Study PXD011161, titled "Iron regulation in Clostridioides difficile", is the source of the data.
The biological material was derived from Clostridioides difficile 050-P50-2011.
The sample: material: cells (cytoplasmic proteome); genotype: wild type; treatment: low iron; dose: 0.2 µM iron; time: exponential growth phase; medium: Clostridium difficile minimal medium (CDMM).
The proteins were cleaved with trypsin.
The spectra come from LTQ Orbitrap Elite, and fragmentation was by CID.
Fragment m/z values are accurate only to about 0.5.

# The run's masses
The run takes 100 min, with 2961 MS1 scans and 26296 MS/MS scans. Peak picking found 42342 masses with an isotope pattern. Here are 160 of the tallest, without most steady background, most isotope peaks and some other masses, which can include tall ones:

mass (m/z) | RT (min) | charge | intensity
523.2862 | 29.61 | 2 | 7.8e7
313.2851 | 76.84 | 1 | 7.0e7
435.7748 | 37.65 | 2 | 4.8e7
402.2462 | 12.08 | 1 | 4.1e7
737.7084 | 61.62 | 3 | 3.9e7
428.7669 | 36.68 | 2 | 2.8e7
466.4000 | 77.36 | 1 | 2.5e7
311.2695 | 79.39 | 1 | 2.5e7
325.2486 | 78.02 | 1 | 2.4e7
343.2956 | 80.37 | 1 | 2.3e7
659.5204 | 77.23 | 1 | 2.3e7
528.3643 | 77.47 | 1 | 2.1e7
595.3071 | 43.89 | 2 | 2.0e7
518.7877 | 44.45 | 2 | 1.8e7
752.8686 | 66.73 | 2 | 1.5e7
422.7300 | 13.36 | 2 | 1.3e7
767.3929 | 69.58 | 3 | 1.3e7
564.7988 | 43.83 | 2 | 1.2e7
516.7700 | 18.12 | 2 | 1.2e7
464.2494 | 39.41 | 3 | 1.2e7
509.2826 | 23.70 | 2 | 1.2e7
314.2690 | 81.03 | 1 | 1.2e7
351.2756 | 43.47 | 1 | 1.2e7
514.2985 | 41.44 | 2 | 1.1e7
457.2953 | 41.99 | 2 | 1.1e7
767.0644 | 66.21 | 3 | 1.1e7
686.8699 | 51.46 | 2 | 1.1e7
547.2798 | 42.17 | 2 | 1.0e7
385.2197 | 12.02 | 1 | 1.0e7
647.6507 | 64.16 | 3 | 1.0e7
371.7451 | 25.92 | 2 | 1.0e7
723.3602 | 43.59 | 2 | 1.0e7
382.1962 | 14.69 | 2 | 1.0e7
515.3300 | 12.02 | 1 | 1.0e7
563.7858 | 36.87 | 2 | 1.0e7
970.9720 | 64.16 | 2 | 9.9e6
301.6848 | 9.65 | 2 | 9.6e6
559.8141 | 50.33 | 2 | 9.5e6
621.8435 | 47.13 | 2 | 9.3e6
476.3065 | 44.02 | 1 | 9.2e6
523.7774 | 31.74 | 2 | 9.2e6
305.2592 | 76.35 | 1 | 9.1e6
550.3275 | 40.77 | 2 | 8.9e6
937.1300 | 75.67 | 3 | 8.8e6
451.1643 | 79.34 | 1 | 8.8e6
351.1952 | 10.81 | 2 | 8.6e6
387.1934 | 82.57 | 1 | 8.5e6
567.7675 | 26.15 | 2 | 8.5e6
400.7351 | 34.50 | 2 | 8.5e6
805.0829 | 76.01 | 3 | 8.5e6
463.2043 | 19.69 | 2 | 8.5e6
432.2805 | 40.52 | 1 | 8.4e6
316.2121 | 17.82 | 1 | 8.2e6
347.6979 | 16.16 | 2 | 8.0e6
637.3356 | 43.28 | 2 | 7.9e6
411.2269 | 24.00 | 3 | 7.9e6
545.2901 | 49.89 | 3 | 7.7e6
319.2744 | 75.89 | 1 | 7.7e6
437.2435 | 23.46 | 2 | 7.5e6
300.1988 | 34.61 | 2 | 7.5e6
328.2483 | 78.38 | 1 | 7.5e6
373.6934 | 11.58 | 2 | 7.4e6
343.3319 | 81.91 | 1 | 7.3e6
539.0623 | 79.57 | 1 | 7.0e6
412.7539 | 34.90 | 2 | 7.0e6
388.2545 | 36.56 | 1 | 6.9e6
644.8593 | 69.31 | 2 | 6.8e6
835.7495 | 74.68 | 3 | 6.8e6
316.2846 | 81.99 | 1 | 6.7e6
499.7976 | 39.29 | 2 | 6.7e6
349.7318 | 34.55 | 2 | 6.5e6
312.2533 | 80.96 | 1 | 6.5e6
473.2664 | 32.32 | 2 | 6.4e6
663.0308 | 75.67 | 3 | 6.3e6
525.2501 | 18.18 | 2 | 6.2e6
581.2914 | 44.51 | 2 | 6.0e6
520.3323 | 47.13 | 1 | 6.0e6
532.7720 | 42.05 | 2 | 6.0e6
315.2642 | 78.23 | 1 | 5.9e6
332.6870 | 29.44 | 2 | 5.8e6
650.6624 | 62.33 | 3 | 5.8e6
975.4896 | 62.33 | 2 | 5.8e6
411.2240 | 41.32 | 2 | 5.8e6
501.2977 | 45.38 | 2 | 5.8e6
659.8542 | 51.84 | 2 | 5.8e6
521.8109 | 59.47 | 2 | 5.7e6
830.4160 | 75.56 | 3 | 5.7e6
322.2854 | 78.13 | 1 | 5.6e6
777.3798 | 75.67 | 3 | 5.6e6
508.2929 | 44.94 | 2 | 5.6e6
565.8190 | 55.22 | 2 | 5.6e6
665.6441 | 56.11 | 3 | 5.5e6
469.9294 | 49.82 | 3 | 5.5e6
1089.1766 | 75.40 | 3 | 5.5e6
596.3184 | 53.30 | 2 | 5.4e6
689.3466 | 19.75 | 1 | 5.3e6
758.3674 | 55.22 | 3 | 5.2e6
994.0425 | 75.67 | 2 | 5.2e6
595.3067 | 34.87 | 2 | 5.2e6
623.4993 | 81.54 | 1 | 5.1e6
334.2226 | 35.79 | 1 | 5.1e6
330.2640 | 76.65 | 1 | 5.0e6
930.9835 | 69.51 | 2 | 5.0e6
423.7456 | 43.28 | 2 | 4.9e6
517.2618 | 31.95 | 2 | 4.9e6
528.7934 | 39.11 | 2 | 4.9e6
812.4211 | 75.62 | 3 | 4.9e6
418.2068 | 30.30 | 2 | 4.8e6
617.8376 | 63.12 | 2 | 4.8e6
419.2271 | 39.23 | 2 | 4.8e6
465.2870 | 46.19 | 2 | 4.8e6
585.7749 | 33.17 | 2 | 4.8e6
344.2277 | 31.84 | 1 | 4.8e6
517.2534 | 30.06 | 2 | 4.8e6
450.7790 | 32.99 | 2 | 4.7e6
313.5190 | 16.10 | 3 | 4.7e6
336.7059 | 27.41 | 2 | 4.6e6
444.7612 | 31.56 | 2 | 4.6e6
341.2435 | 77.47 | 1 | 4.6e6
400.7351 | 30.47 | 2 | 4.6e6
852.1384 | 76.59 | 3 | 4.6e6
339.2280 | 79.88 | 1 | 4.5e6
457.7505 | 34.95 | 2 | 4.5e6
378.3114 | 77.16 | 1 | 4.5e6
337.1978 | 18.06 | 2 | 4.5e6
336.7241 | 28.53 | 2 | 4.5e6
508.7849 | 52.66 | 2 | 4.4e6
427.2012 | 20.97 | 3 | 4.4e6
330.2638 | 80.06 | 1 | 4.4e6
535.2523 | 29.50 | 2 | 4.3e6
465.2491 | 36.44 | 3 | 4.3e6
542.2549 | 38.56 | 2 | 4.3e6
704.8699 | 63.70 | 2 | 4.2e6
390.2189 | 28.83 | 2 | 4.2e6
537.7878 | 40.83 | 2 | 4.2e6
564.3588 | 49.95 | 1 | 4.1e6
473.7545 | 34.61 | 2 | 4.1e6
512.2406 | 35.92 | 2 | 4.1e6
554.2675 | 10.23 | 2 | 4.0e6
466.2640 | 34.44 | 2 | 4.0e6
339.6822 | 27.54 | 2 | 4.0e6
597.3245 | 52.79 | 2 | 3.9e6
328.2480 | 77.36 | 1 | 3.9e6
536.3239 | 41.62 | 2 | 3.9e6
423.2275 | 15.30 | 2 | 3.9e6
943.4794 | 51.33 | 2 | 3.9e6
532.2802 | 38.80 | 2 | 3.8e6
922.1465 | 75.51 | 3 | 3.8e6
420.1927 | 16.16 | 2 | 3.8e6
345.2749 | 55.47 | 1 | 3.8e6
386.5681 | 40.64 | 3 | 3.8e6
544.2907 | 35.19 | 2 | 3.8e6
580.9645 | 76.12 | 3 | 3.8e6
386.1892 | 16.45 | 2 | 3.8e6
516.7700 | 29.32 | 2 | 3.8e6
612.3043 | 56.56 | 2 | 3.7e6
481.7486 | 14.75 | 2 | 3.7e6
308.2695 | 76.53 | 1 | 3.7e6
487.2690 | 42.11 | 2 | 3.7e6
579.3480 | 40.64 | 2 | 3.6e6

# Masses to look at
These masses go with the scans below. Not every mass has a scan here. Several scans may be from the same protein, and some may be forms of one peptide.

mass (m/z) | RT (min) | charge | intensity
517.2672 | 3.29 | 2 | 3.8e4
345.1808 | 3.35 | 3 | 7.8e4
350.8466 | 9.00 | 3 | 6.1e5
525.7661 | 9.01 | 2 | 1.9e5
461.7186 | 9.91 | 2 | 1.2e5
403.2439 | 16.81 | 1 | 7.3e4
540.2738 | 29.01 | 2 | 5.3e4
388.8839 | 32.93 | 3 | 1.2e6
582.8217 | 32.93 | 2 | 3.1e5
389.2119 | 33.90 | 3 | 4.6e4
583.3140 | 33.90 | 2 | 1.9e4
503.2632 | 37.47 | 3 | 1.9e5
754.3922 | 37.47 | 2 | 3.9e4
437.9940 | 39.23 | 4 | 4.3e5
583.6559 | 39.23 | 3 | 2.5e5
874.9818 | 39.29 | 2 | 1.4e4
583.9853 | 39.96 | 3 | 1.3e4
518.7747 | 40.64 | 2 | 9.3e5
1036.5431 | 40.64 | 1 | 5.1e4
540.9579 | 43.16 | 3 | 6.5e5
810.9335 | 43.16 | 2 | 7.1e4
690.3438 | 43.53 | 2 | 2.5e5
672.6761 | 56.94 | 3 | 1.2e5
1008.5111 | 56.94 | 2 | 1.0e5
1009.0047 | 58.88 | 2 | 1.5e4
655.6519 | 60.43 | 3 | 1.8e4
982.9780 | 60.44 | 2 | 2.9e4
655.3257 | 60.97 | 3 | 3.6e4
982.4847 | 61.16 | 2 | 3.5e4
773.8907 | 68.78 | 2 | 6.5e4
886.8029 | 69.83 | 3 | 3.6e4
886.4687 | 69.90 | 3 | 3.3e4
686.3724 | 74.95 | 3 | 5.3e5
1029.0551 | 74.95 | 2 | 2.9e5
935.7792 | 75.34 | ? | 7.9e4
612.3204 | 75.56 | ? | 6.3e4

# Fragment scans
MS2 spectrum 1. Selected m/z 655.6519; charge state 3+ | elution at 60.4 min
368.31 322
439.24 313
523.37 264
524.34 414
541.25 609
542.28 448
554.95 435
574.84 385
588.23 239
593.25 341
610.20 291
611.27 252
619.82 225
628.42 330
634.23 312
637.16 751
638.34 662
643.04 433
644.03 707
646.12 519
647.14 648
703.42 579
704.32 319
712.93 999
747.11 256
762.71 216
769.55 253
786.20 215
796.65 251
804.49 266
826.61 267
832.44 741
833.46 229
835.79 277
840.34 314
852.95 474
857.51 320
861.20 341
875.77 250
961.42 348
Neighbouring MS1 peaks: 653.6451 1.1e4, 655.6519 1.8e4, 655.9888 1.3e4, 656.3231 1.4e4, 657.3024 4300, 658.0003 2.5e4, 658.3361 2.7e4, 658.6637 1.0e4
Sequence: LTVNISNN[Deamidated]FEEDDVINK [moderate]; else LTVNISN[Deamidated]NFEEDDVINK [very weak]
Labelled peaks (first sequence): y12 2+ at 712.93, y7 at 832.44, y6 at 703.42, b15 2+ at 852.95, y9 2+ at 554.95, y8 at 961.42, b6 at 628.42, b8 at 857.51, y6 M+1 at 704.32, y14 2+ at 826.61, b5-H2O at 523.37, b13 2+ at 747.11, y13 2+ at 769.55, b14 2+ at 796.65, y15 2+ at 875.77, y5 at 588.23, y7 M+1 at 833.46

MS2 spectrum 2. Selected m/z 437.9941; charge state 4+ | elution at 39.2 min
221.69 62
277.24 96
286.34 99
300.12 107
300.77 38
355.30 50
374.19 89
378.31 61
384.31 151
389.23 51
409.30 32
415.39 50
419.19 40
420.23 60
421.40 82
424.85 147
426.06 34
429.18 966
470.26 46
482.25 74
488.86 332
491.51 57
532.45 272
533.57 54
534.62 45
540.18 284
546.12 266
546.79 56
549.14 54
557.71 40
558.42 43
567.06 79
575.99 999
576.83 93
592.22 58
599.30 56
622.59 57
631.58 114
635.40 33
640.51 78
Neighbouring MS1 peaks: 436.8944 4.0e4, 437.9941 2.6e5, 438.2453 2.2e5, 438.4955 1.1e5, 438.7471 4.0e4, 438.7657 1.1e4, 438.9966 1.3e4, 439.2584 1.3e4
Sequence: LKEVESSNLNFVNKK [very strong]
Labelled peaks: y10 2+ at 575.99, y8 2+ at 488.86, y9 2+ at 532.45, y14 3+ at 546.12, y10 3+ at 384.31, b11 2+ or y11-H2O 2+ at 631.58, b5 2+ at 300.12, y11 2+ at 640.51, b5 at 599.30, y3 at 389.23, y5 at 635.40

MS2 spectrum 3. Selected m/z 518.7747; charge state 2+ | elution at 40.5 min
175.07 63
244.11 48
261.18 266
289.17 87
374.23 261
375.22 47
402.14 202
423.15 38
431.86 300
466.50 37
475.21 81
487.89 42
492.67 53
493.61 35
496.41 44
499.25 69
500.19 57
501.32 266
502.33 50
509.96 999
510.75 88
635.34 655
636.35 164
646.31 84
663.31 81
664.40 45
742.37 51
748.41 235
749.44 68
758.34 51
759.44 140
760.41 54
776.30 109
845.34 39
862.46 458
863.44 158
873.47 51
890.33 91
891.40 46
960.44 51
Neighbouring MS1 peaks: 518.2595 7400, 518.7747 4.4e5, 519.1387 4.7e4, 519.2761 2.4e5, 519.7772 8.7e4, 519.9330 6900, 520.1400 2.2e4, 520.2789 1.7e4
Sequence: SSNLNFINK [very strong]
Labelled peaks: p-H2O 2+ at 509.96, y5 at 635.34, y7 at 862.46, y7 2+ at 431.86, y2 at 261.18, y3 at 374.23, y6 at 748.41, b4 at 402.14, y5 M+1 at 636.35, y7 M+1 at 863.44, b7-NH3 at 759.44, b7 at 776.30, b8 at 890.33, b3 at 289.17, b6-NH3 at 646.31, b6 at 663.31, y8 2+ at 475.21, b5-NH3 at 499.25, y6 M+1 at 749.44, b2 at 175.07, b7-NH3 M+1 at 760.41, b8-NH3 at 873.47, b7-H2O at 758.34, y2-NH3 at 244.11, y3 M+1 at 375.22, b8 M+1 at 891.40, b6 M+1 at 664.40, y7-NH3 at 845.34

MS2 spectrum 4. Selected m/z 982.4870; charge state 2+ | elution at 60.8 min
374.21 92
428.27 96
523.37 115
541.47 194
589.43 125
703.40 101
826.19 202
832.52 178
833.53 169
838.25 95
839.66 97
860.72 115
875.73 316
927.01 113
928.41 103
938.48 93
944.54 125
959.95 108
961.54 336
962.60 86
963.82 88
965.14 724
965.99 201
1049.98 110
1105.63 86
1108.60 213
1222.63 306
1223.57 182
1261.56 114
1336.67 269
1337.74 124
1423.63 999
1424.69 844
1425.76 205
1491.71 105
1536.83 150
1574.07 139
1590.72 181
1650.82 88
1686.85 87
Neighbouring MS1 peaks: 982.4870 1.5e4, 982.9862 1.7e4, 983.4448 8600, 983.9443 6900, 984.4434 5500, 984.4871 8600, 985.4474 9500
Sequence: LTVNISNNFEEDDVINK [very strong]
Labelled peaks: y12 at 1423.63, y12 M+1 at 1424.69, y8 at 961.54, y15 2+ at 875.73, y10 at 1222.63, y11 at 1336.67, y9 at 1108.60, y14 2+ at 826.19, b5 at 541.47, y10 M+1 at 1223.57, b14 at 1590.72, y7 at 832.52, y13 at 1536.83, y8-NH3 at 944.54, y11 M+1 at 1337.74, b5-H2O at 523.37, b11 at 1261.56, b13 at 1491.71, y6 at 703.40, b4 at 428.27, y3 at 374.21, y14 at 1650.82, b15-NH3 at 1686.85, y8 M+1 at 962.60

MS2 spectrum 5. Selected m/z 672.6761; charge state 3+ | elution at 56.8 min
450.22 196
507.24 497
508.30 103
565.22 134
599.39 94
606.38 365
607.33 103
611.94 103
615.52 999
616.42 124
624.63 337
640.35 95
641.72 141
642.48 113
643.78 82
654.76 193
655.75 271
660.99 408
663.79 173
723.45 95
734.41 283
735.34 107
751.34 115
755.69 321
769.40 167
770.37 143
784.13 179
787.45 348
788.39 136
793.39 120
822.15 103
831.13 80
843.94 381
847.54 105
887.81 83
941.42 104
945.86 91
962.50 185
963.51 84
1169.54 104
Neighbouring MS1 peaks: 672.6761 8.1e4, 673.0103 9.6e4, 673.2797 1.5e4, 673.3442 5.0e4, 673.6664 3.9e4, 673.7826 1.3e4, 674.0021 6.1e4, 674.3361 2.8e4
Sequence: EIINSTEPGLDIQVGSTDK [very strong]
Labelled peaks: y12 2+ at 615.52, y5 at 507.24, y6 at 606.38, b7 at 787.45, b14 2+ at 755.69, y7 at 734.41, y4 at 450.22, y9 at 962.50, b15 2+ at 784.13, b7-H2O at 769.40, b12 2+ at 641.72, b7 M+1 at 788.39, y7 M+1 at 735.34, y8 at 847.54, b9 at 941.42, b11 at 1169.54, y5 M+1 at 508.30, y6 M+1 at 607.33, b6-H2O at 640.35, y9 M+1 at 963.51, y17 2+ at 887.81, y16 2+ at 831.13

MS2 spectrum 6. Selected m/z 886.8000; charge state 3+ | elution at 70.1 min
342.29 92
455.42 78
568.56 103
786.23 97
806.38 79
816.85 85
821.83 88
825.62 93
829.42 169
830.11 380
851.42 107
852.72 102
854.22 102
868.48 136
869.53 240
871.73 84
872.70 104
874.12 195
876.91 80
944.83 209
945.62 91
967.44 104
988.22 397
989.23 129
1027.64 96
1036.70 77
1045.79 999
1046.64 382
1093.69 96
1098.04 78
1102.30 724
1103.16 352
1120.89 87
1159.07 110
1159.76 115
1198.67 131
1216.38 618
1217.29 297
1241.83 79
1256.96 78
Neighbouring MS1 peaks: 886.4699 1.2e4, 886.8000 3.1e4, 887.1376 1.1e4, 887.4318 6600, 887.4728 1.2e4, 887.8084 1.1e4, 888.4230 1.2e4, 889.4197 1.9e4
Sequence: IIDIIDSTEPGLDIQISSKENAASK with an M+1 precursor [weak]; else IIDIIDSTEPGLDIQISSKEN[Deamidated]AASK [very weak]; else IIDIIDSTEPGLDIQ[Deamidated]ISSKENAASK [very weak]
Labelled peaks (first sequence): y20 2+ at 1045.79, y21 2+ at 1102.30, y23 2+ at 1216.38, y19 2+ at 988.22, y18 2+ at 944.83, y16 2+ at 829.42, y22 2+ at 1159.07, b5 at 568.56, b3 at 342.29, b4 at 455.42, y20-H2O 2+ at 1036.70

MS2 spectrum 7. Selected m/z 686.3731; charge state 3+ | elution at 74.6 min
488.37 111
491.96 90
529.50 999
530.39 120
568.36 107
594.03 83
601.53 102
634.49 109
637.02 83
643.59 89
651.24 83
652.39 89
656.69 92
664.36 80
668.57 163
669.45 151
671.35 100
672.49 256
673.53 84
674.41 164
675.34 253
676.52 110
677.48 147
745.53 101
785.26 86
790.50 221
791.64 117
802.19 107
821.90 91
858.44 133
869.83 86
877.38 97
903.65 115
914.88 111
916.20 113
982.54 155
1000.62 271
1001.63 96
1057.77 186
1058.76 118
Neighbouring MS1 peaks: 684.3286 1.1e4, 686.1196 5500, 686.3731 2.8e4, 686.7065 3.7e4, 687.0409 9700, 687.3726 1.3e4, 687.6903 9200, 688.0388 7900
Sequence: IIDIIDSTEPGLDIQISSK [very strong]
Labelled peaks: y10 2+ at 529.50, b9 at 1000.62, y6 at 675.34, y7 at 790.50, y10 at 1057.77, y16 2+ at 858.44, y10 M+1 at 1058.76, y7 M+1 at 791.64, y8 at 903.65, y17 2+ at 916.20, y6 M+1 at 676.52, b12 2+ at 634.49, b5 at 568.36, y15 2+ at 802.19, y14 2+ at 745.53, b9 M+1 at 1001.63, y11 2+ at 594.03

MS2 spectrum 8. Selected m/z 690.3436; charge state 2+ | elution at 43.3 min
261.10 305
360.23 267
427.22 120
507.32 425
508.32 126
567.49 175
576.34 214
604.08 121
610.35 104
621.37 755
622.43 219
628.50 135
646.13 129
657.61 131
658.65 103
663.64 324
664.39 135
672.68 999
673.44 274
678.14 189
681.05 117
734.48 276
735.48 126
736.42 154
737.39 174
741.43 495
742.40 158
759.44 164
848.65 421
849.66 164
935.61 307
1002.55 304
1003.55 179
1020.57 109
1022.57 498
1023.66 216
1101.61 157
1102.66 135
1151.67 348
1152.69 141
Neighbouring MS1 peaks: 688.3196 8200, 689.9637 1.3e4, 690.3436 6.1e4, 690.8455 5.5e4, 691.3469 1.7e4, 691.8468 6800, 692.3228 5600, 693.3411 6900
Sequence: EVESSNLNFVNK [very strong]
Labelled peaks: y5 at 621.37, y9 at 1022.57, b7-H2O at 741.43, y4 at 507.32, y7 at 848.65, y10 at 1151.67, y8 at 935.61, y2 at 261.10, b9-H2O at 1002.55, y6 at 734.48, y3 at 360.23, y5 M+1 at 622.43, y9 M+1 at 1023.66, y10 2+ at 576.34, b9-H2O M+1 at 1003.55, y10-H2O 2+ at 567.49, b7 at 759.44, y7 M+1 at 849.66, b10-H2O at 1101.61, y10 M+1 at 1152.69, b10-H2O M+1 at 1102.66, y4 M+1 at 508.32, y6 M+1 at 735.48, b4-H2O at 427.22, b9 at 1020.57

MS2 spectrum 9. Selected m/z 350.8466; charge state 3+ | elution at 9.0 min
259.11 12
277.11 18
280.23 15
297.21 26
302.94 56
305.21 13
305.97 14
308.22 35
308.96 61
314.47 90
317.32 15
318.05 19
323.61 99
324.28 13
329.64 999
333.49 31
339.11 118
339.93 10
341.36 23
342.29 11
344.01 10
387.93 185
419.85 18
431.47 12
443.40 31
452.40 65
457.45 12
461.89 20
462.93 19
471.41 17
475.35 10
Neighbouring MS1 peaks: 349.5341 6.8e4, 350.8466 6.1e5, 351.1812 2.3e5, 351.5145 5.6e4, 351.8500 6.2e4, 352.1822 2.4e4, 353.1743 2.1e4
Sequence: M[Oxidation]EANNSIKK [strong]
Labelled peaks: y3 or y7 2+ at 387.93

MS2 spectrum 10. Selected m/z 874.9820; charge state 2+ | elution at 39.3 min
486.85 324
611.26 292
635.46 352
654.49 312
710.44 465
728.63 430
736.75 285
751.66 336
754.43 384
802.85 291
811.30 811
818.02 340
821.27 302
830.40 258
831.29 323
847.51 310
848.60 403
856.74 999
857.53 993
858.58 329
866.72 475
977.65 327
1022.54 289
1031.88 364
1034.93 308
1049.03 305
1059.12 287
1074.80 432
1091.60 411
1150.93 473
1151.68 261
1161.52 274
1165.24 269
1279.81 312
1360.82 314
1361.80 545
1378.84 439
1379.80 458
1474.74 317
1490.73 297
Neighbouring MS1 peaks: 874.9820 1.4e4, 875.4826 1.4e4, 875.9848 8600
Sequence: LKEVESSNLNFVNKK [very strong]
Labelled peaks: y12 M+1 at 1379.80, y12 at 1378.84, y13 2+ at 754.43, y5 at 635.46, b13 at 1474.74, b12 at 1360.82, y11 at 1279.81

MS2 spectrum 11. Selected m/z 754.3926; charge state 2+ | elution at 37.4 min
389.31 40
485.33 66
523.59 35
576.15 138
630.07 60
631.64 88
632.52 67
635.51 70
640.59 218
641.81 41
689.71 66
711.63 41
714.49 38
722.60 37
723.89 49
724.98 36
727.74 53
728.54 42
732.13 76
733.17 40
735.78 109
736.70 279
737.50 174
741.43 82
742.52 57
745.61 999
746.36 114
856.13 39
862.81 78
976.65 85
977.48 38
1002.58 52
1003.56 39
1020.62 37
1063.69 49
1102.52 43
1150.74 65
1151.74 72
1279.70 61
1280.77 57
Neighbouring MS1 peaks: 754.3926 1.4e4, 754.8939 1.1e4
Against scan 8, this peptide measures about 128.10 Da heavier. The peaks in common include scan 8's b9. Shifted by that mass: that scan's y2 to 389.31 (y3 here), y4 to 635.51 (y5 here), y7 to 976.65 (y8 here), y8 to 1063.69 (y9 here), y9 to 1150.74 (y10 here).
Sequence: EVESSNLNFVNKK [very strong]
Labelled peaks: p-H2O 2+ at 745.61, y11 2+ at 640.59, y10 2+ at 576.15, y11-H2O 2+ at 631.64, y8 at 976.65, b7-H2O at 741.43, y5 at 635.51, y10 at 1150.74, y11 at 1279.70, y11 M+1 at 1280.77, b9-H2O at 1002.58, y9 at 1063.69, b10-NH3 at 1102.52, y3 at 389.31, y8 M+1 at 977.48, b9 at 1020.62

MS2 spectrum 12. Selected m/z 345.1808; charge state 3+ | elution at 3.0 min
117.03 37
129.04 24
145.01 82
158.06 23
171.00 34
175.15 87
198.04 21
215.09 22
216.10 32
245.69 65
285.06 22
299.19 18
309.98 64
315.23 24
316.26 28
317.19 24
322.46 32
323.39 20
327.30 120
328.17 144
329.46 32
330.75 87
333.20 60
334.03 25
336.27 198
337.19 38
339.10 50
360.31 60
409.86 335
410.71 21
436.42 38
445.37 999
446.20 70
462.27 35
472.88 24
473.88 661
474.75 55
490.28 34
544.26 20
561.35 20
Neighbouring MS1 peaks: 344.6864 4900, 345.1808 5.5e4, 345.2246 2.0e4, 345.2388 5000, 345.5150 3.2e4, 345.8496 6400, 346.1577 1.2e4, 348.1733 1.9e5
Sequence: SGAVNDTNKK [very strong]
Labelled peaks: y8 2+ at 445.37, y9 2+ at 473.88, y7 2+ at 409.86, b2 at 145.01, y6 2+ at 360.31, a2 at 117.03, y4 at 490.28, b3 at 216.10, b4 at 315.23, b3-H2O at 198.04, b6 at 544.26

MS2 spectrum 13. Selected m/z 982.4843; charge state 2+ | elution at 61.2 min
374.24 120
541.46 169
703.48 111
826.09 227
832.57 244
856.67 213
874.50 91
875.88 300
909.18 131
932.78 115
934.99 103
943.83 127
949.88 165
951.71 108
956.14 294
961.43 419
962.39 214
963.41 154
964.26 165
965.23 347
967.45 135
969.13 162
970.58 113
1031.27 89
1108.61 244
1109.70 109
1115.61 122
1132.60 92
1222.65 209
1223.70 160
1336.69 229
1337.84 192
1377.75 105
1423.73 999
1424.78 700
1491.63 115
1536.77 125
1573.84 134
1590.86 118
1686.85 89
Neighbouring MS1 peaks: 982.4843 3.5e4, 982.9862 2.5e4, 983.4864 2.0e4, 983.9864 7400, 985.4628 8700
Same precursor as scan 4 and at about the same time. The peaks in common include scan 4's y8, y9, y10, y11, y12, y13, y14 2+ and y15 2+.
Sequence: LTVNISNNFEEDDVINK [very strong]
Labelled peaks: y12 at 1423.73, y12 M+1 at 1424.78, y8 at 961.43, y15 2+ at 875.88, y7 at 832.57, y9 at 1108.61, y11 at 1336.69, y14 2+ at 826.09, y8 M+1 at 962.39, b8 at 856.67, y10 at 1222.65, y11 M+1 at 1337.84, b5 at 541.46, y10 M+1 at 1223.70, b14-NH3 at 1573.84, y13 at 1536.77, b10-NH3 at 1115.61, y3 at 374.24, b14 at 1590.86, b13 at 1491.63, y6 at 703.48, y9 M+1 at 1109.70, b10 at 1132.60, b15-NH3 at 1686.85

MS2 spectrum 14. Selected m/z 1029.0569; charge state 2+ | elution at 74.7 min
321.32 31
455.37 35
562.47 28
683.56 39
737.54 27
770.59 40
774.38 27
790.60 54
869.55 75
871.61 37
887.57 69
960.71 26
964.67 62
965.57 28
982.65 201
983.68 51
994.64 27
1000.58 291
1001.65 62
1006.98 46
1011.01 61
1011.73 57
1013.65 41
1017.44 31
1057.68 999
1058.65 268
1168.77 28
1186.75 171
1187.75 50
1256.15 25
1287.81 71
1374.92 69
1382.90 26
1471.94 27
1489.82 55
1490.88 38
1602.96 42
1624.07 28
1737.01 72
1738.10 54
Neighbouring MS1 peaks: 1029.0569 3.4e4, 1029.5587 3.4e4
The same neutral mass as scan 7, in a different charge state and at about the same time. Recurring here: scan 7's b9, y7 and y10.
Sequence: IIDIIDSTEPGLDIQISSK [very strong]
Labelled peaks: y10 at 1057.68, b9 at 1000.58, y10 M+1 at 1058.65, b9-H2O at 982.65, y11 at 1186.75, b16 at 1737.01, y12 at 1287.81, y13 at 1374.92, b9 M+1 at 1001.65, y14 at 1489.82, y7 at 790.60, b16 M+1 at 1738.10, b9-H2O M+1 at 983.68, y11 M+1 at 1187.75, y15 at 1602.96, b7 at 770.59, b6 at 683.56, y14 M+1 at 1490.88, b8 at 871.61, b4 at 455.37, y3 at 321.32, b15 at 1624.07, y5 at 562.47, y11-H2O at 1168.77, y14-H2O at 1471.94, b13 at 1382.90, y9 at 960.71

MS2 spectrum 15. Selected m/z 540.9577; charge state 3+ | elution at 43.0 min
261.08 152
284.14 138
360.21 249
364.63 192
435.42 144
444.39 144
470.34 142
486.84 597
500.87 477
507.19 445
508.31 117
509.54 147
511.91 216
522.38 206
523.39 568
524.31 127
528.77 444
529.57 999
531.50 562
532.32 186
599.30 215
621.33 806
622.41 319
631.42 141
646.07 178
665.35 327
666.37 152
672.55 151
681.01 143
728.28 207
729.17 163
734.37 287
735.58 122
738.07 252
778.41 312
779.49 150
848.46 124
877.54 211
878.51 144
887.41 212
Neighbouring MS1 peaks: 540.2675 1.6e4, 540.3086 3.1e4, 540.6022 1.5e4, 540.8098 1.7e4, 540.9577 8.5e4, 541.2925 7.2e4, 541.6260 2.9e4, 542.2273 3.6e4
Compared with scan 2, this peptide measures about 128.10 Da lighter. Recurring here: that scan's b5. Shifted by that mass, divided by the ion's charge: scan 2's y3 to 261.08 (y2 here), y5 to 507.19 (y4 here), y10 2+ to 511.91 (y9 2+ here).
Sequence: LKEVESSNLNFVNK [very strong]
Labelled peaks: y5 at 621.33, b9 2+ at 500.87, y4 at 507.19, y5 M+1 at 622.41, y6 at 734.37, b13 2+ at 738.07, y3 at 360.21, y9 2+ at 511.91, b5 at 599.30, b8 at 887.41, y2 at 261.08, b8-H2O 2+ at 435.42, b8 2+ at 444.39, b12 2+ at 681.01, b4 at 470.34, b11 2+ at 631.42, y7 at 848.46, y4 M+1 at 508.31

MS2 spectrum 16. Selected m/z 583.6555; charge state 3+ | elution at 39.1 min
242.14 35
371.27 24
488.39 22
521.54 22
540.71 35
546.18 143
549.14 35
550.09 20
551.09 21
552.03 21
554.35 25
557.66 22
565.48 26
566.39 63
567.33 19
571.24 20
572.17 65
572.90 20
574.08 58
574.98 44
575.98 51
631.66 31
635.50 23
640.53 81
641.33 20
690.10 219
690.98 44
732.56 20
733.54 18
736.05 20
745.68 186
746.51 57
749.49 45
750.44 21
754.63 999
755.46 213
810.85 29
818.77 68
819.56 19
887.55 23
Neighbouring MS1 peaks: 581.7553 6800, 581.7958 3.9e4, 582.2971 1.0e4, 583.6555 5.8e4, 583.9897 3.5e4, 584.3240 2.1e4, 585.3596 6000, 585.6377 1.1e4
Same neutral mass as scan 2, at another charge and at about the same time. Shared peaks include scan 2's y5, y10 2+, y11 2+ and y14 3+.
Sequence: LKEVESSNLNFVNKK [very strong]
Labelled peaks: y13 2+ at 754.63, y12 2+ at 690.10, y13-H2O 2+ at 745.68, y14 3+ at 546.18, y11 2+ at 640.53, y14 2+ at 818.77, y10 2+ at 575.98, y6 at 749.49, b2 at 242.14, b8 at 887.55, y5 at 635.50, y4 at 488.39, y6 M+1 at 750.44

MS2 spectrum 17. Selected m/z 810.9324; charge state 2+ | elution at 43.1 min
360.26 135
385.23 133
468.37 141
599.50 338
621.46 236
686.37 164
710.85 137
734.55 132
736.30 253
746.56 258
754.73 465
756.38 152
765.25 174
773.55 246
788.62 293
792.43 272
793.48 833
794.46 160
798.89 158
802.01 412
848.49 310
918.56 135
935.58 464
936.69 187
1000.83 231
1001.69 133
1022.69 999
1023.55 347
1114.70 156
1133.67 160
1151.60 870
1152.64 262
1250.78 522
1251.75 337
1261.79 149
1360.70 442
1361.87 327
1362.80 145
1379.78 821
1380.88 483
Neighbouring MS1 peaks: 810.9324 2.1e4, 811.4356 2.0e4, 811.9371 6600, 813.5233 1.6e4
Same neutral mass as scan 15, in a different charge state and at about the same time. Shared peaks include that scan's b5, y3, y5, y6 and y7.
Sequence: LKEVESSNLNFVNK [very strong]
Labelled peaks: y9 at 1022.69, y10 at 1151.60, y12 at 1379.78, y11 at 1250.78, y12 M+1 at 1380.88, y13 2+ at 754.73, y8 at 935.58, b12 at 1360.70, p-H2O 2+ at 802.01, y9 M+1 at 1023.55, b5 at 599.50, y11 M+1 at 1251.75, b12 M+1 at 1361.87, y7 at 848.49, y10 M+1 at 1152.64, b7 at 773.55, y5 at 621.46, y8 M+1 at 936.69, b6 at 686.37, y10-H2O at 1133.67, b10 at 1114.70, b11 at 1261.79, y8 2+ at 468.37, y8-NH3 at 918.56, y3 at 360.26, y6 at 734.55

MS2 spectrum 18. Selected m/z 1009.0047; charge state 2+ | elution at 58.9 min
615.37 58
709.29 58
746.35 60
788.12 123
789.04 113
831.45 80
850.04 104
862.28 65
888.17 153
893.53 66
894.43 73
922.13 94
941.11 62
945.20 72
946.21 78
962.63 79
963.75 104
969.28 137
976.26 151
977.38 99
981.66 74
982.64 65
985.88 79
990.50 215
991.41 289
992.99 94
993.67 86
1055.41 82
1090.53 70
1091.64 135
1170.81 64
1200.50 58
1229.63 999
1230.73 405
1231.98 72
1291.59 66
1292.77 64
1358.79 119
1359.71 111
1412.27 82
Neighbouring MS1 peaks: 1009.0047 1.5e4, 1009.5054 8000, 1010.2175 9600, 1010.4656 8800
Relative to scan 5, this peptide measures about 0.99 Da heavier. Shared peaks include that scan's y9, y12 2+, y16 2+ and y17 2+.
Sequence: EIIN[Deamidated]STEPGLDIQVGSTDK [moderate]
Labelled peaks: y12 at 1229.63, y12 M+1 at 1230.73, y17 2+ at 888.17, b7 at 788.12, y13 at 1358.79, y13 M+1 at 1359.71, b10 at 1055.41, y16 2+ at 831.45, y9 at 962.63, y12 2+ at 615.37

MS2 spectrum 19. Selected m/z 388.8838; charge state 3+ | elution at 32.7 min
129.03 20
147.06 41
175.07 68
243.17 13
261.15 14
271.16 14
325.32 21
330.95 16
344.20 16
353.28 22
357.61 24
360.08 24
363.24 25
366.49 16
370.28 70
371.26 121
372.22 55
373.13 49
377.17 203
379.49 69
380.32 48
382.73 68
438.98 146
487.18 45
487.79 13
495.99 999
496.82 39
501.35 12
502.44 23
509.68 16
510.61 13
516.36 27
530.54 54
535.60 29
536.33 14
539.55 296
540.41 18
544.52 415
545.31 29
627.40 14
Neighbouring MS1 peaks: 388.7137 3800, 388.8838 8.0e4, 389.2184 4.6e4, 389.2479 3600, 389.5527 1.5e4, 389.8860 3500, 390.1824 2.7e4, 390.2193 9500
Relative to scan 3, this peptide measures about 128.09 Da heavier. Recurring here: that scan's b2. Shifted by that mass, divided by the ion's charge: scan 3's y3 to 502.44 (y4 here), y7 2+ to 495.99 (y8 2+ here), y8 2+ to 539.55 (y9 2+ here).
Sequence: SSNLNFINKK [very strong]
Labelled peaks: y8 2+ at 495.99, y9 2+ at 539.55, y7 2+ at 438.98, y3-H2O at 371.26, b2 at 175.07, b5 at 516.36, y4 at 502.44

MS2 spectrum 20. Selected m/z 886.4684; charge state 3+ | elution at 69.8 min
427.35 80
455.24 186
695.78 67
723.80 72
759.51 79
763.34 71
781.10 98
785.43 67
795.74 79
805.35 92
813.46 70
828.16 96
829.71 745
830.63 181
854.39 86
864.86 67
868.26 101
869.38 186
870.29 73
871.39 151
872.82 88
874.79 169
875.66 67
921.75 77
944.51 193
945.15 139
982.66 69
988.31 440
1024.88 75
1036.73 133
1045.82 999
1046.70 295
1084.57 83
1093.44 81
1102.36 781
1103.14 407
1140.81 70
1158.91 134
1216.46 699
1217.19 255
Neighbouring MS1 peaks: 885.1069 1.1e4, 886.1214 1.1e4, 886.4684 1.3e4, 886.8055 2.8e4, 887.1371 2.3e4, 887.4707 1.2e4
Relative to scan 7, the neutral mass is about 600.29 Da heavier. Shifted by that mass, divided by the ion's charge: scan 7's y10 2+ to 829.71 (y16 2+ here), y14 2+ to 1045.82 (y20 2+ here), y15 2+ to 1102.36 (y21 2+ here), y16 2+ to 1158.91 (y22 2+ here), y17 2+ to 1216.46 (y23 2+ here).
Sequence: IIDIIDSTEPGLDIQISSKENAASK [very strong]
Labelled peaks: y20 2+ at 1045.82, y21 2+ at 1102.36, y16 2+ at 829.71, y23 2+ at 1216.46, y19 2+ at 988.31, y18 2+ at 944.51, b4 at 455.24, b16 2+ at 869.38, b8 at 871.39, y22 2+ at 1158.91, y20-H2O 2+ at 1036.73, y15 2+ at 781.10, b20 2+ at 1084.57, a4 or b8-H2O 2+ at 427.35, b9-H2O at 982.66, y13 2+ at 695.78

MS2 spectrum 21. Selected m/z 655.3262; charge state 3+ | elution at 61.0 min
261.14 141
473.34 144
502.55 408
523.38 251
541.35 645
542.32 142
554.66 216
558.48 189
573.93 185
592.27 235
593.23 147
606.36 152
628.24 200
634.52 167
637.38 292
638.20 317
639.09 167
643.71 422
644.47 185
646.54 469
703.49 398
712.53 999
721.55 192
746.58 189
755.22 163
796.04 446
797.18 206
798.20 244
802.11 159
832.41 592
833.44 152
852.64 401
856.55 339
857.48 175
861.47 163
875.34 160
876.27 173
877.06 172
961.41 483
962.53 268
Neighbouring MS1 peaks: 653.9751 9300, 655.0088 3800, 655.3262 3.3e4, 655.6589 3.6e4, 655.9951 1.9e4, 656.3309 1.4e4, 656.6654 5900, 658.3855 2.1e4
Same neutral mass as scan 4, in a different charge state and at about the same time. Recurring here: scan 4's b5, y6, y7, y8 and y15 2+.
Sequence: LTVNISNNFEEDDVINK [very strong]
Labelled peaks: y12 2+ at 712.53, b5 at 541.35, y7 at 832.41, y8 at 961.41, b14 2+ at 796.04, b9 2+ at 502.55, b15 2+ at 852.64, y6 at 703.49, b8 at 856.55, y8 M+1 at 962.53, b5-H2O at 523.38, y9 2+ at 554.66, b6 at 628.24, b13 2+ at 746.58, b8 M+1 at 857.48, y15 2+ at 875.34, y7 M+1 at 833.44, y4 at 473.34, b5 M+1 at 542.32, y2 at 261.14

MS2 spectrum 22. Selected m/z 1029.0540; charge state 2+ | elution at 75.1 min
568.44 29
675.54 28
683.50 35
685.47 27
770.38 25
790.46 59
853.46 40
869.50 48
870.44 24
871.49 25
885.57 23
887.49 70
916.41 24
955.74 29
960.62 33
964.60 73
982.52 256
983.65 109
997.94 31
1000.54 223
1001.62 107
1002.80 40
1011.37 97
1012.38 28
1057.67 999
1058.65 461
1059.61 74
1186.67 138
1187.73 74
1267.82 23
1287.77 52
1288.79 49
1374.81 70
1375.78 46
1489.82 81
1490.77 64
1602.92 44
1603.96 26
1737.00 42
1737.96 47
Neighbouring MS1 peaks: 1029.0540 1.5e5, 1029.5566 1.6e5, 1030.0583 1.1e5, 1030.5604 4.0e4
Same neutral mass as scan 7, at another charge and at about the same time. Recurring here: scan 7's b5, b9, y6, y7 and y10.
Sequence: IIDIIDSTEPGLDIQISSK [very strong]
Labelled peaks: y10 at 1057.67, y10 M+1 at 1058.65, b9-H2O at 982.52, b9 at 1000.54, y11 at 1186.67, b9-H2O M+1 at 983.65, b9 M+1 at 1001.62, y14 at 1489.82, y11 M+1 at 1187.73, y13 at 1374.81, y14 M+1 at 1490.77, y7 at 790.46, y12 at 1287.77, y12 M+1 at 1288.79, b16 M+1 at 1737.96, y13 M+1 at 1375.78, y15 at 1602.92, b16 at 1737.00, b8-H2O at 853.46, b6 at 683.50, y9 at 960.62, b5 at 568.44, y6 at 675.54, y15 M+1 at 1603.96, b8 at 871.49, b7 at 770.38, b12 at 1267.82, y8-H2O at 885.57

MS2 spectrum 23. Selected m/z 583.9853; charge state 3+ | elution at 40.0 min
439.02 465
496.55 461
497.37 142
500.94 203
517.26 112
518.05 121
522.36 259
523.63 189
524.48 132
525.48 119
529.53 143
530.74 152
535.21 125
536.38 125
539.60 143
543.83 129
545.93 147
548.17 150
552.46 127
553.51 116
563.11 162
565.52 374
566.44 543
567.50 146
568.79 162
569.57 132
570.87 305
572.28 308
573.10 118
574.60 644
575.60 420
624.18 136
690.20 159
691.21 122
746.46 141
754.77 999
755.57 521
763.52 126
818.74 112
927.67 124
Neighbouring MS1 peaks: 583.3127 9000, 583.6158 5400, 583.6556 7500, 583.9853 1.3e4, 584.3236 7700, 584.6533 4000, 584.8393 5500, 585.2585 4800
Sequence: LKEVESSNLNFVN[Deamidated]KK [very weak]; else LKEVESSNLN[Deamidated]FVNKK [very weak]; else LKEVESSN[Deamidated]LNFVNKK [very weak]
Labelled peaks (first sequence): y13 2+ at 754.77, b9 2+ at 500.94

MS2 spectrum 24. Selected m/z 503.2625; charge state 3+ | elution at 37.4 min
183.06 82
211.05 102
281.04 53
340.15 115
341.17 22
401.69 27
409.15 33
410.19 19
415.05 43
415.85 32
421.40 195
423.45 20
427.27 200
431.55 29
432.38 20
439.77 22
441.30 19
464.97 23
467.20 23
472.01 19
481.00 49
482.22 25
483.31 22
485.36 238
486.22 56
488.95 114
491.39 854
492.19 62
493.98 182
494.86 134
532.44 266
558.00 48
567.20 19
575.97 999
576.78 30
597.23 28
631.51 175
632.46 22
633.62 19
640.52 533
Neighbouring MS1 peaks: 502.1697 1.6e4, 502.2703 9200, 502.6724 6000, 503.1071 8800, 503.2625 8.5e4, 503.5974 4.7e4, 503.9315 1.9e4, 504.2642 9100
Against scan 2, this peptide measures about 241.18 Da lighter. Shared peaks include that scan's y8 2+, y9 2+, y10 2+ and y11 2+.
Sequence: EVESSNLNFVNKK [strong]
Labelled peaks: y10 2+ at 575.97, y11 2+ at 640.52, y9 2+ at 532.44, b4-H2O or y11 3+ at 427.27, y11-H2O 2+ at 631.51, b3-H2O at 340.15, y8 2+ at 488.95, b2-H2O at 211.05

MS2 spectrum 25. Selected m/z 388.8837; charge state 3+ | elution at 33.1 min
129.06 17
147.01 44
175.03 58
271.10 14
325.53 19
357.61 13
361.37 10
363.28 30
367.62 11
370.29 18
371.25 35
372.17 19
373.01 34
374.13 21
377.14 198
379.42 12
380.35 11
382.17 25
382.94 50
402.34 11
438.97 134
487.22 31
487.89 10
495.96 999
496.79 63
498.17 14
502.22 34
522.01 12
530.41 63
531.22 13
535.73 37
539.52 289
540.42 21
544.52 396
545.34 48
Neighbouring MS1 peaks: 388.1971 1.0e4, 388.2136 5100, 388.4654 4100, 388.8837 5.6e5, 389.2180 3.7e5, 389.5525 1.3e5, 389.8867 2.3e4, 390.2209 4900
Same precursor as scan 19 and at about the same time. Recurring here: that scan's b2, y4, y7 2+, y8 2+ and y9 2+.
Sequence: SSNLNFINKK [very strong]
Labelled peaks: y8 2+ at 495.96, y9 2+ at 539.52, y7 2+ at 438.97, b2 at 175.03, y3-H2O at 371.25, y4 at 502.22, y6 2+ at 382.17

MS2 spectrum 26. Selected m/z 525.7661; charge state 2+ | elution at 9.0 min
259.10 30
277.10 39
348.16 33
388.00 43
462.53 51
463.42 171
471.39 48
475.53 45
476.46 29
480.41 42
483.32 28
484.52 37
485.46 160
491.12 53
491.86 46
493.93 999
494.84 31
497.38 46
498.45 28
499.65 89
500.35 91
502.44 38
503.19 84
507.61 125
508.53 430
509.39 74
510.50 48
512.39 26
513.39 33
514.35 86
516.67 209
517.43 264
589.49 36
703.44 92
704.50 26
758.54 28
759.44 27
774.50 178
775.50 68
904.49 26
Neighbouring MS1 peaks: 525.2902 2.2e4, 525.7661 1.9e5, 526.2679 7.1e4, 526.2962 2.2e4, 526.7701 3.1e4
Sequence: M[Oxidation]EANNSIKK [very strong]
Labelled peaks: p-H2O 2+ at 516.67, y7 at 774.50, y6 at 703.44, y7 M+1 at 775.50, y4 at 475.53, b2 at 277.10, y5 at 589.49, b3 at 348.16, b2-H2O at 259.10, y6 M+1 at 704.50, b8 at 904.49

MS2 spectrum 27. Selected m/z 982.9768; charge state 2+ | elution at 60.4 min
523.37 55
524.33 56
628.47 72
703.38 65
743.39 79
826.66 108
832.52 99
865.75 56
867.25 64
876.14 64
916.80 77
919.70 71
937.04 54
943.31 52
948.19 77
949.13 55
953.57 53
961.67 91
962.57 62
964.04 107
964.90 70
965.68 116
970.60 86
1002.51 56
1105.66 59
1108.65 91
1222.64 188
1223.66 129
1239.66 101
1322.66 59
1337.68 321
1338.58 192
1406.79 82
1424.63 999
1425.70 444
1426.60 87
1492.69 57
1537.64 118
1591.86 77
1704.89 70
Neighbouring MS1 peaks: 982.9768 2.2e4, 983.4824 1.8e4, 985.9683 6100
Compared with scan 4, this peptide measures about 0.98 Da heavier. Shared peaks include that scan's y6, y7, y8, y9, y10, y14 2+ and y15 2+.
Sequence: LTVNISN[Deamidated]NFEEDDVINK [strong]; else LTVNISNN[Deamidated]FEEDDVINK [very weak]
Labelled peaks (first sequence): y12 at 1424.63, y12 M+1 at 1425.70, y11 at 1337.68, y11 M+1 at 1338.58, y10 at 1222.64, y10 M+1 at 1223.66, y13 at 1537.64, y14 2+ at 826.66, y7 at 832.52, y9 at 1108.65, y8 at 961.67, y12-H2O at 1406.79, b7 at 743.39, b14 at 1591.86, b6 at 628.47, b15 at 1704.89, y6 at 703.38, y15 2+ at 876.14, y8 M+1 at 962.57, a10 at 1105.66, b13 at 1492.69, b5-NH3 at 524.33, b5-H2O at 523.37

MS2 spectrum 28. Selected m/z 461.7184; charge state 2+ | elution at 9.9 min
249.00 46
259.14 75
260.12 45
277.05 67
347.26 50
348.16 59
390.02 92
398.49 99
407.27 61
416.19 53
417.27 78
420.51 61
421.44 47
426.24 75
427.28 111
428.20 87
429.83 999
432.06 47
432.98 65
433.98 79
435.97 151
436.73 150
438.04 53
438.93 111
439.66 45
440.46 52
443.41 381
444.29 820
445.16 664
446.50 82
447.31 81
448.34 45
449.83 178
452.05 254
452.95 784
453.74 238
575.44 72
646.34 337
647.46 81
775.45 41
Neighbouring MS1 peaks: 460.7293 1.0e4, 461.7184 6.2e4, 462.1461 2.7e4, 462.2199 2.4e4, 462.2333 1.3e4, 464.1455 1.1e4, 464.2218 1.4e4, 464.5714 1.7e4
Relative to scan 26, the neutral mass is about 128.10 Da lighter. The peaks in common include scan 26's b2 and b3. Shifted by that mass: that scan's y4 to 347.26 (y3 here), y6 to 575.44 (y5 here), y7 to 646.34 (y6 here).
Sequence: M[Oxidation]EANNSIK [very strong]
Labelled peaks: b4-H2O or y4-NH3 at 444.29, p-H2O 2+ at 452.95, y6 at 646.34, y6 M+1 at 647.46, b2-H2O at 259.14, y5 at 575.44, b2 at 277.05, b3 at 348.16, y3 at 347.26, a2 at 249.00, y7 at 775.45

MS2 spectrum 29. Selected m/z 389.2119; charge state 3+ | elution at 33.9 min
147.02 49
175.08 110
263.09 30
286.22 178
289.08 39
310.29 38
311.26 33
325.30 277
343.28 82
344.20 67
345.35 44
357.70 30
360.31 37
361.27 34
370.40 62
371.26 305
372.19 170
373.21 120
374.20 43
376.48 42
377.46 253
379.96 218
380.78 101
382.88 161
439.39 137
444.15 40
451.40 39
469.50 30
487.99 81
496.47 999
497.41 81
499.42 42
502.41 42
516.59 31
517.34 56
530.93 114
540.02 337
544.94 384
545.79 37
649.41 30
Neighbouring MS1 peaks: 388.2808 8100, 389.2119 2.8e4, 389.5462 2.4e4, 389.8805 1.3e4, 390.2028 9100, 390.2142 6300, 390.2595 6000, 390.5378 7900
Relative to scan 19, the neutral mass is about 0.98 Da heavier. Shared peaks include that scan's b2, y4, y7 2+, y8 2+ and y9 2+.
Sequence: SSNLN[Deamidated]FINKK [very strong]
Labelled peaks: y8 2+ at 496.47, y9 2+ at 540.02, y3-H2O at 371.26, y5 2+ at 325.30, y6 2+ at 382.88, y7 2+ at 439.39, y9-H2O 2+ at 530.93, b2 at 175.08, b5 at 517.34, y4 at 502.41, b3 at 289.08, y5 at 649.41

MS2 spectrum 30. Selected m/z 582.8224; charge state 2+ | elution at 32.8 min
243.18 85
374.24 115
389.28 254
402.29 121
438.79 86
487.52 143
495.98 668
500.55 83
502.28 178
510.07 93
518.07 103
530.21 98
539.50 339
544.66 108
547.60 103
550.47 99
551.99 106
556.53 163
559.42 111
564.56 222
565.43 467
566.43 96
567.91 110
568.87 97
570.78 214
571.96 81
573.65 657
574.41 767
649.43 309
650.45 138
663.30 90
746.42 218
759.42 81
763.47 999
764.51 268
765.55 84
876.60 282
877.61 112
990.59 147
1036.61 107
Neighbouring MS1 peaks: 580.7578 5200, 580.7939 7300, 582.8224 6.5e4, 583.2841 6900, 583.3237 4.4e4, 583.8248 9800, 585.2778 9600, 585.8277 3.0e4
The same neutral mass as scan 19, in a different charge state and at about the same time. The peaks in common include that scan's y4, y7 2+, y8 2+ and y9 2+.
Sequence: SSNLNFINKK [very strong]
Labelled peaks: y6 at 763.47, y8 2+ at 495.98, p-H2O 2+ at 573.65, y9 2+ at 539.50, y5 at 649.43, y7 at 876.60, y6 M+1 at 764.51, y3 at 389.28, y6-NH3 at 746.42, y4 at 502.28, y8 at 990.59, y5 M+1 at 650.45, b4 at 402.29, a4 at 374.24, y7 M+1 at 877.61, b6 at 663.30, y7 2+ at 438.79, b7-NH3 at 759.42

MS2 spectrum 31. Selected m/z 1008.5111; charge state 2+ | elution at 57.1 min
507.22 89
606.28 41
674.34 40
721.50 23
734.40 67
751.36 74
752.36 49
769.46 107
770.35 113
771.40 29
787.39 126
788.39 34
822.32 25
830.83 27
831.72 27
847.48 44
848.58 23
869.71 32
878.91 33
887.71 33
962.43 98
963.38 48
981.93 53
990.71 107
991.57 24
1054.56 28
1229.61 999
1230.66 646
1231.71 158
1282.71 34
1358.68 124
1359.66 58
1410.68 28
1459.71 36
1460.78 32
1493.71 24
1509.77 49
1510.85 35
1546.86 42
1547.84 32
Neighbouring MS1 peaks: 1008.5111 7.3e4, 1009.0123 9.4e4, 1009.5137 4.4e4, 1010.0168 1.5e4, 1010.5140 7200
Same neutral mass as scan 5, in a different charge state and at about the same time. The peaks in common include that scan's b7, y5, y6, y7, y8, y9 and y16 2+.
Sequence: EIINSTEPGLDIQVGSTDK [very strong]
Labelled peaks: y12 at 1229.61, y12 M+1 at 1230.66, b7 at 787.39, y13 at 1358.68, b7-NH3 at 770.35, b7-H2O at 769.46, y9 at 962.43, y5 at 507.22, y7 at 734.40, y13 M+1 at 1359.66, b14 at 1509.77, y9 M+1 at 963.38, y8 at 847.48, y15 at 1546.86, y6 at 606.28, y14 at 1459.71, b14 M+1 at 1510.85, b12 at 1282.71, b7 M+1 at 788.39, y15 M+1 at 1547.84, y14 M+1 at 1460.78, b7-NH3 M+1 at 771.40, b13 at 1410.68, b10 at 1054.56, y16 2+ at 830.83, y8 M+1 at 848.58

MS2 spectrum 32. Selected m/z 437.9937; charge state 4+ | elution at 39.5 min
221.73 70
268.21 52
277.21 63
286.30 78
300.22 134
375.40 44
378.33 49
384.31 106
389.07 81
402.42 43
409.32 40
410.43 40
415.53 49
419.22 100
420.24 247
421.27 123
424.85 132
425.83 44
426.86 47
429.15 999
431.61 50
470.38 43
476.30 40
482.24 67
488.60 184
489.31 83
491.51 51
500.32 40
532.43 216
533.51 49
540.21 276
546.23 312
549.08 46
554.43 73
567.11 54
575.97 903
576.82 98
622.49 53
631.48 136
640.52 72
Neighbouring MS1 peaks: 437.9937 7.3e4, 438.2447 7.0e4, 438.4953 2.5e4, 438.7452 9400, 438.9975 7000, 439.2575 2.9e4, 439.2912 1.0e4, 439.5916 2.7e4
The same neutral mass as scan 16, in a different charge state and at about the same time. Shared peaks include scan 16's y10 2+, y11 2+ and y14 3+.
Sequence: LKEVESSNLNFVNKK [very strong]
Labelled peaks: y10 2+ at 575.97, y14 3+ at 546.23, y9 2+ at 532.43, y8 2+ or y4 at 488.60, b11 2+ or y11-H2O 2+ at 631.48, b5 2+ at 300.22, y10 3+ at 384.31, y3 at 389.07, y11 2+ at 640.52

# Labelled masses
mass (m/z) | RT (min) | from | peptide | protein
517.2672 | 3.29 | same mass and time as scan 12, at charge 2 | SGAVNDTNKK | K/Mg/Cd/Cu/Zn/Na/Ca/Na/H-transporting P-type ATPase (Q18D50)
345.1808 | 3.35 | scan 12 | SGAVNDTNKK | K/Mg/Cd/Cu/Zn/Na/Ca/Na/H-transporting P-type ATPase (Q18D50)
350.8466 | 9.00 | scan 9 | M[Oxidation]EANNSIKK | K/Mg/Cd/Cu/Zn/Na/Ca/Na/H-transporting P-type ATPase (Q18D50)
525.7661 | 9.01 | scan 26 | M[Oxidation]EANNSIKK | K/Mg/Cd/Cu/Zn/Na/Ca/Na/H-transporting P-type ATPase (Q18D50)
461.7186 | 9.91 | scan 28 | M[Oxidation]EANNSIK | K/Mg/Cd/Cu/Zn/Na/Ca/Na/H-transporting P-type ATPase (Q18D50)
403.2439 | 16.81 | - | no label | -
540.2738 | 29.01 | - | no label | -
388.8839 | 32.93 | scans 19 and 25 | SSNLNFINKK | K/Mg/Cd/Cu/Zn/Na/Ca/Na/H-transporting P-type ATPase (Q18D50)
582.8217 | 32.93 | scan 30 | SSNLNFINKK | K/Mg/Cd/Cu/Zn/Na/Ca/Na/H-transporting P-type ATPase (Q18D50)
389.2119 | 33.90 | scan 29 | SSNLN[Deamidated]FINKK | K/Mg/Cd/Cu/Zn/Na/Ca/Na/H-transporting P-type ATPase (Q18D50)
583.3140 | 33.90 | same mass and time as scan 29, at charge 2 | SSNLN[Deamidated]FINKK | K/Mg/Cd/Cu/Zn/Na/Ca/Na/H-transporting P-type ATPase (Q18D50)
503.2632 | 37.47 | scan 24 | EVESSNLNFVNKK | K/Mg/Cd/Cu/Zn/Na/Ca/Na/H-transporting P-type ATPase (Q18D50)
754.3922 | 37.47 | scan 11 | EVESSNLNFVNKK | K/Mg/Cd/Cu/Zn/Na/Ca/Na/H-transporting P-type ATPase (Q18D50)
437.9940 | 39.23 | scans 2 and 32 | LKEVESSNLNFVNKK | K/Mg/Cd/Cu/Zn/Na/Ca/Na/H-transporting P-type ATPase (Q18D50)
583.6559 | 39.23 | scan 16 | LKEVESSNLNFVNKK | K/Mg/Cd/Cu/Zn/Na/Ca/Na/H-transporting P-type ATPase (Q18D50)
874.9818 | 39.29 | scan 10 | LKEVESSNLNFVNKK | K/Mg/Cd/Cu/Zn/Na/Ca/Na/H-transporting P-type ATPase (Q18D50)
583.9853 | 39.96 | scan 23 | LKEVESSNLNFVN[Deamidated]KK (only a guess) | K/Mg/Cd/Cu/Zn/Na/Ca/Na/H-transporting P-type ATPase (Q18D50), if the peptide is right
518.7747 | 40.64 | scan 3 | SSNLNFINK | K/Mg/Cd/Cu/Zn/Na/Ca/Na/H-transporting P-type ATPase (Q18D50)
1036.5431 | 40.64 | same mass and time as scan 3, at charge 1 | SSNLNFINK | K/Mg/Cd/Cu/Zn/Na/Ca/Na/H-transporting P-type ATPase (Q18D50)
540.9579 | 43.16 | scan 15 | LKEVESSNLNFVNK | K/Mg/Cd/Cu/Zn/Na/Ca/Na/H-transporting P-type ATPase (Q18D50)
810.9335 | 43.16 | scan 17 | LKEVESSNLNFVNK | K/Mg/Cd/Cu/Zn/Na/Ca/Na/H-transporting P-type ATPase (Q18D50)
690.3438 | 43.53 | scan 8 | EVESSNLNFVNK | K/Mg/Cd/Cu/Zn/Na/Ca/Na/H-transporting P-type ATPase (Q18D50)
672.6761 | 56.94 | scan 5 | EIINSTEPGLDIQVGSTDK | K/Mg/Cd/Cu/Zn/Na/Ca/Na/H-transporting P-type ATPase (Q18D50)
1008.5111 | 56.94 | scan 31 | EIINSTEPGLDIQVGSTDK | K/Mg/Cd/Cu/Zn/Na/Ca/Na/H-transporting P-type ATPase (Q18D50)
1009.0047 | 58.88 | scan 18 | EIIN[Deamidated]STEPGLDIQVGSTDK (uncertain) | K/Mg/Cd/Cu/Zn/Na/Ca/Na/H-transporting P-type ATPase (Q18D50), if the peptide is right
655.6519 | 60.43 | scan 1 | LTVNISNN[Deamidated]FEEDDVINK (site uncertain) | K/Mg/Cd/Cu/Zn/Na/Ca/Na/H-transporting P-type ATPase (Q18D50)
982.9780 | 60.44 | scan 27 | LTVNISN[Deamidated]NFEEDDVINK (site uncertain) | K/Mg/Cd/Cu/Zn/Na/Ca/Na/H-transporting P-type ATPase (Q18D50)
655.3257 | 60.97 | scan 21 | LTVNISNNFEEDDVINK | K/Mg/Cd/Cu/Zn/Na/Ca/Na/H-transporting P-type ATPase (Q18D50)
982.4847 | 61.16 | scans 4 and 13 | LTVNISNNFEEDDVINK | K/Mg/Cd/Cu/Zn/Na/Ca/Na/H-transporting P-type ATPase (Q18D50)
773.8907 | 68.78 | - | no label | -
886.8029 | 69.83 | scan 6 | IIDIIDSTEPGLDIQISSKENAASK with an M+1 precursor (uncertain) | K/Mg/Cd/Cu/Zn/Na/Ca/Na/H-transporting P-type ATPase (Q18D50)
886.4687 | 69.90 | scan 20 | IIDIIDSTEPGLDIQISSKENAASK | K/Mg/Cd/Cu/Zn/Na/Ca/Na/H-transporting P-type ATPase (Q18D50)
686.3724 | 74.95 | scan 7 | IIDIIDSTEPGLDIQISSK | K/Mg/Cd/Cu/Zn/Na/Ca/Na/H-transporting P-type ATPase (Q18D50)
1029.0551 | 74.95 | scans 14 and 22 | IIDIIDSTEPGLDIQISSK | K/Mg/Cd/Cu/Zn/Na/Ca/Na/H-transporting P-type ATPase (Q18D50)
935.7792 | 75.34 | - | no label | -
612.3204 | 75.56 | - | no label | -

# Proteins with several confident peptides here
- Scans 1, 2, 3, 4, 5, 6, 7, 8, 9, 10, 11, 12, 13, 14, 15, 16, 17, 19, 20, 21, 22, 24, 25, 26, 27, 28, 29, 30, 31 and 32: 13 peptides of K/Mg/Cd/Cu/Zn/Na/Ca/Na/H-transporting P-type ATPase (CD630_03130, Q18D50). These scans cover residues 1-9, 37-46, 64-88, 116-147, 150-168 and 177-186 of its 795 residues. Scans 18 and 23 may belong here too.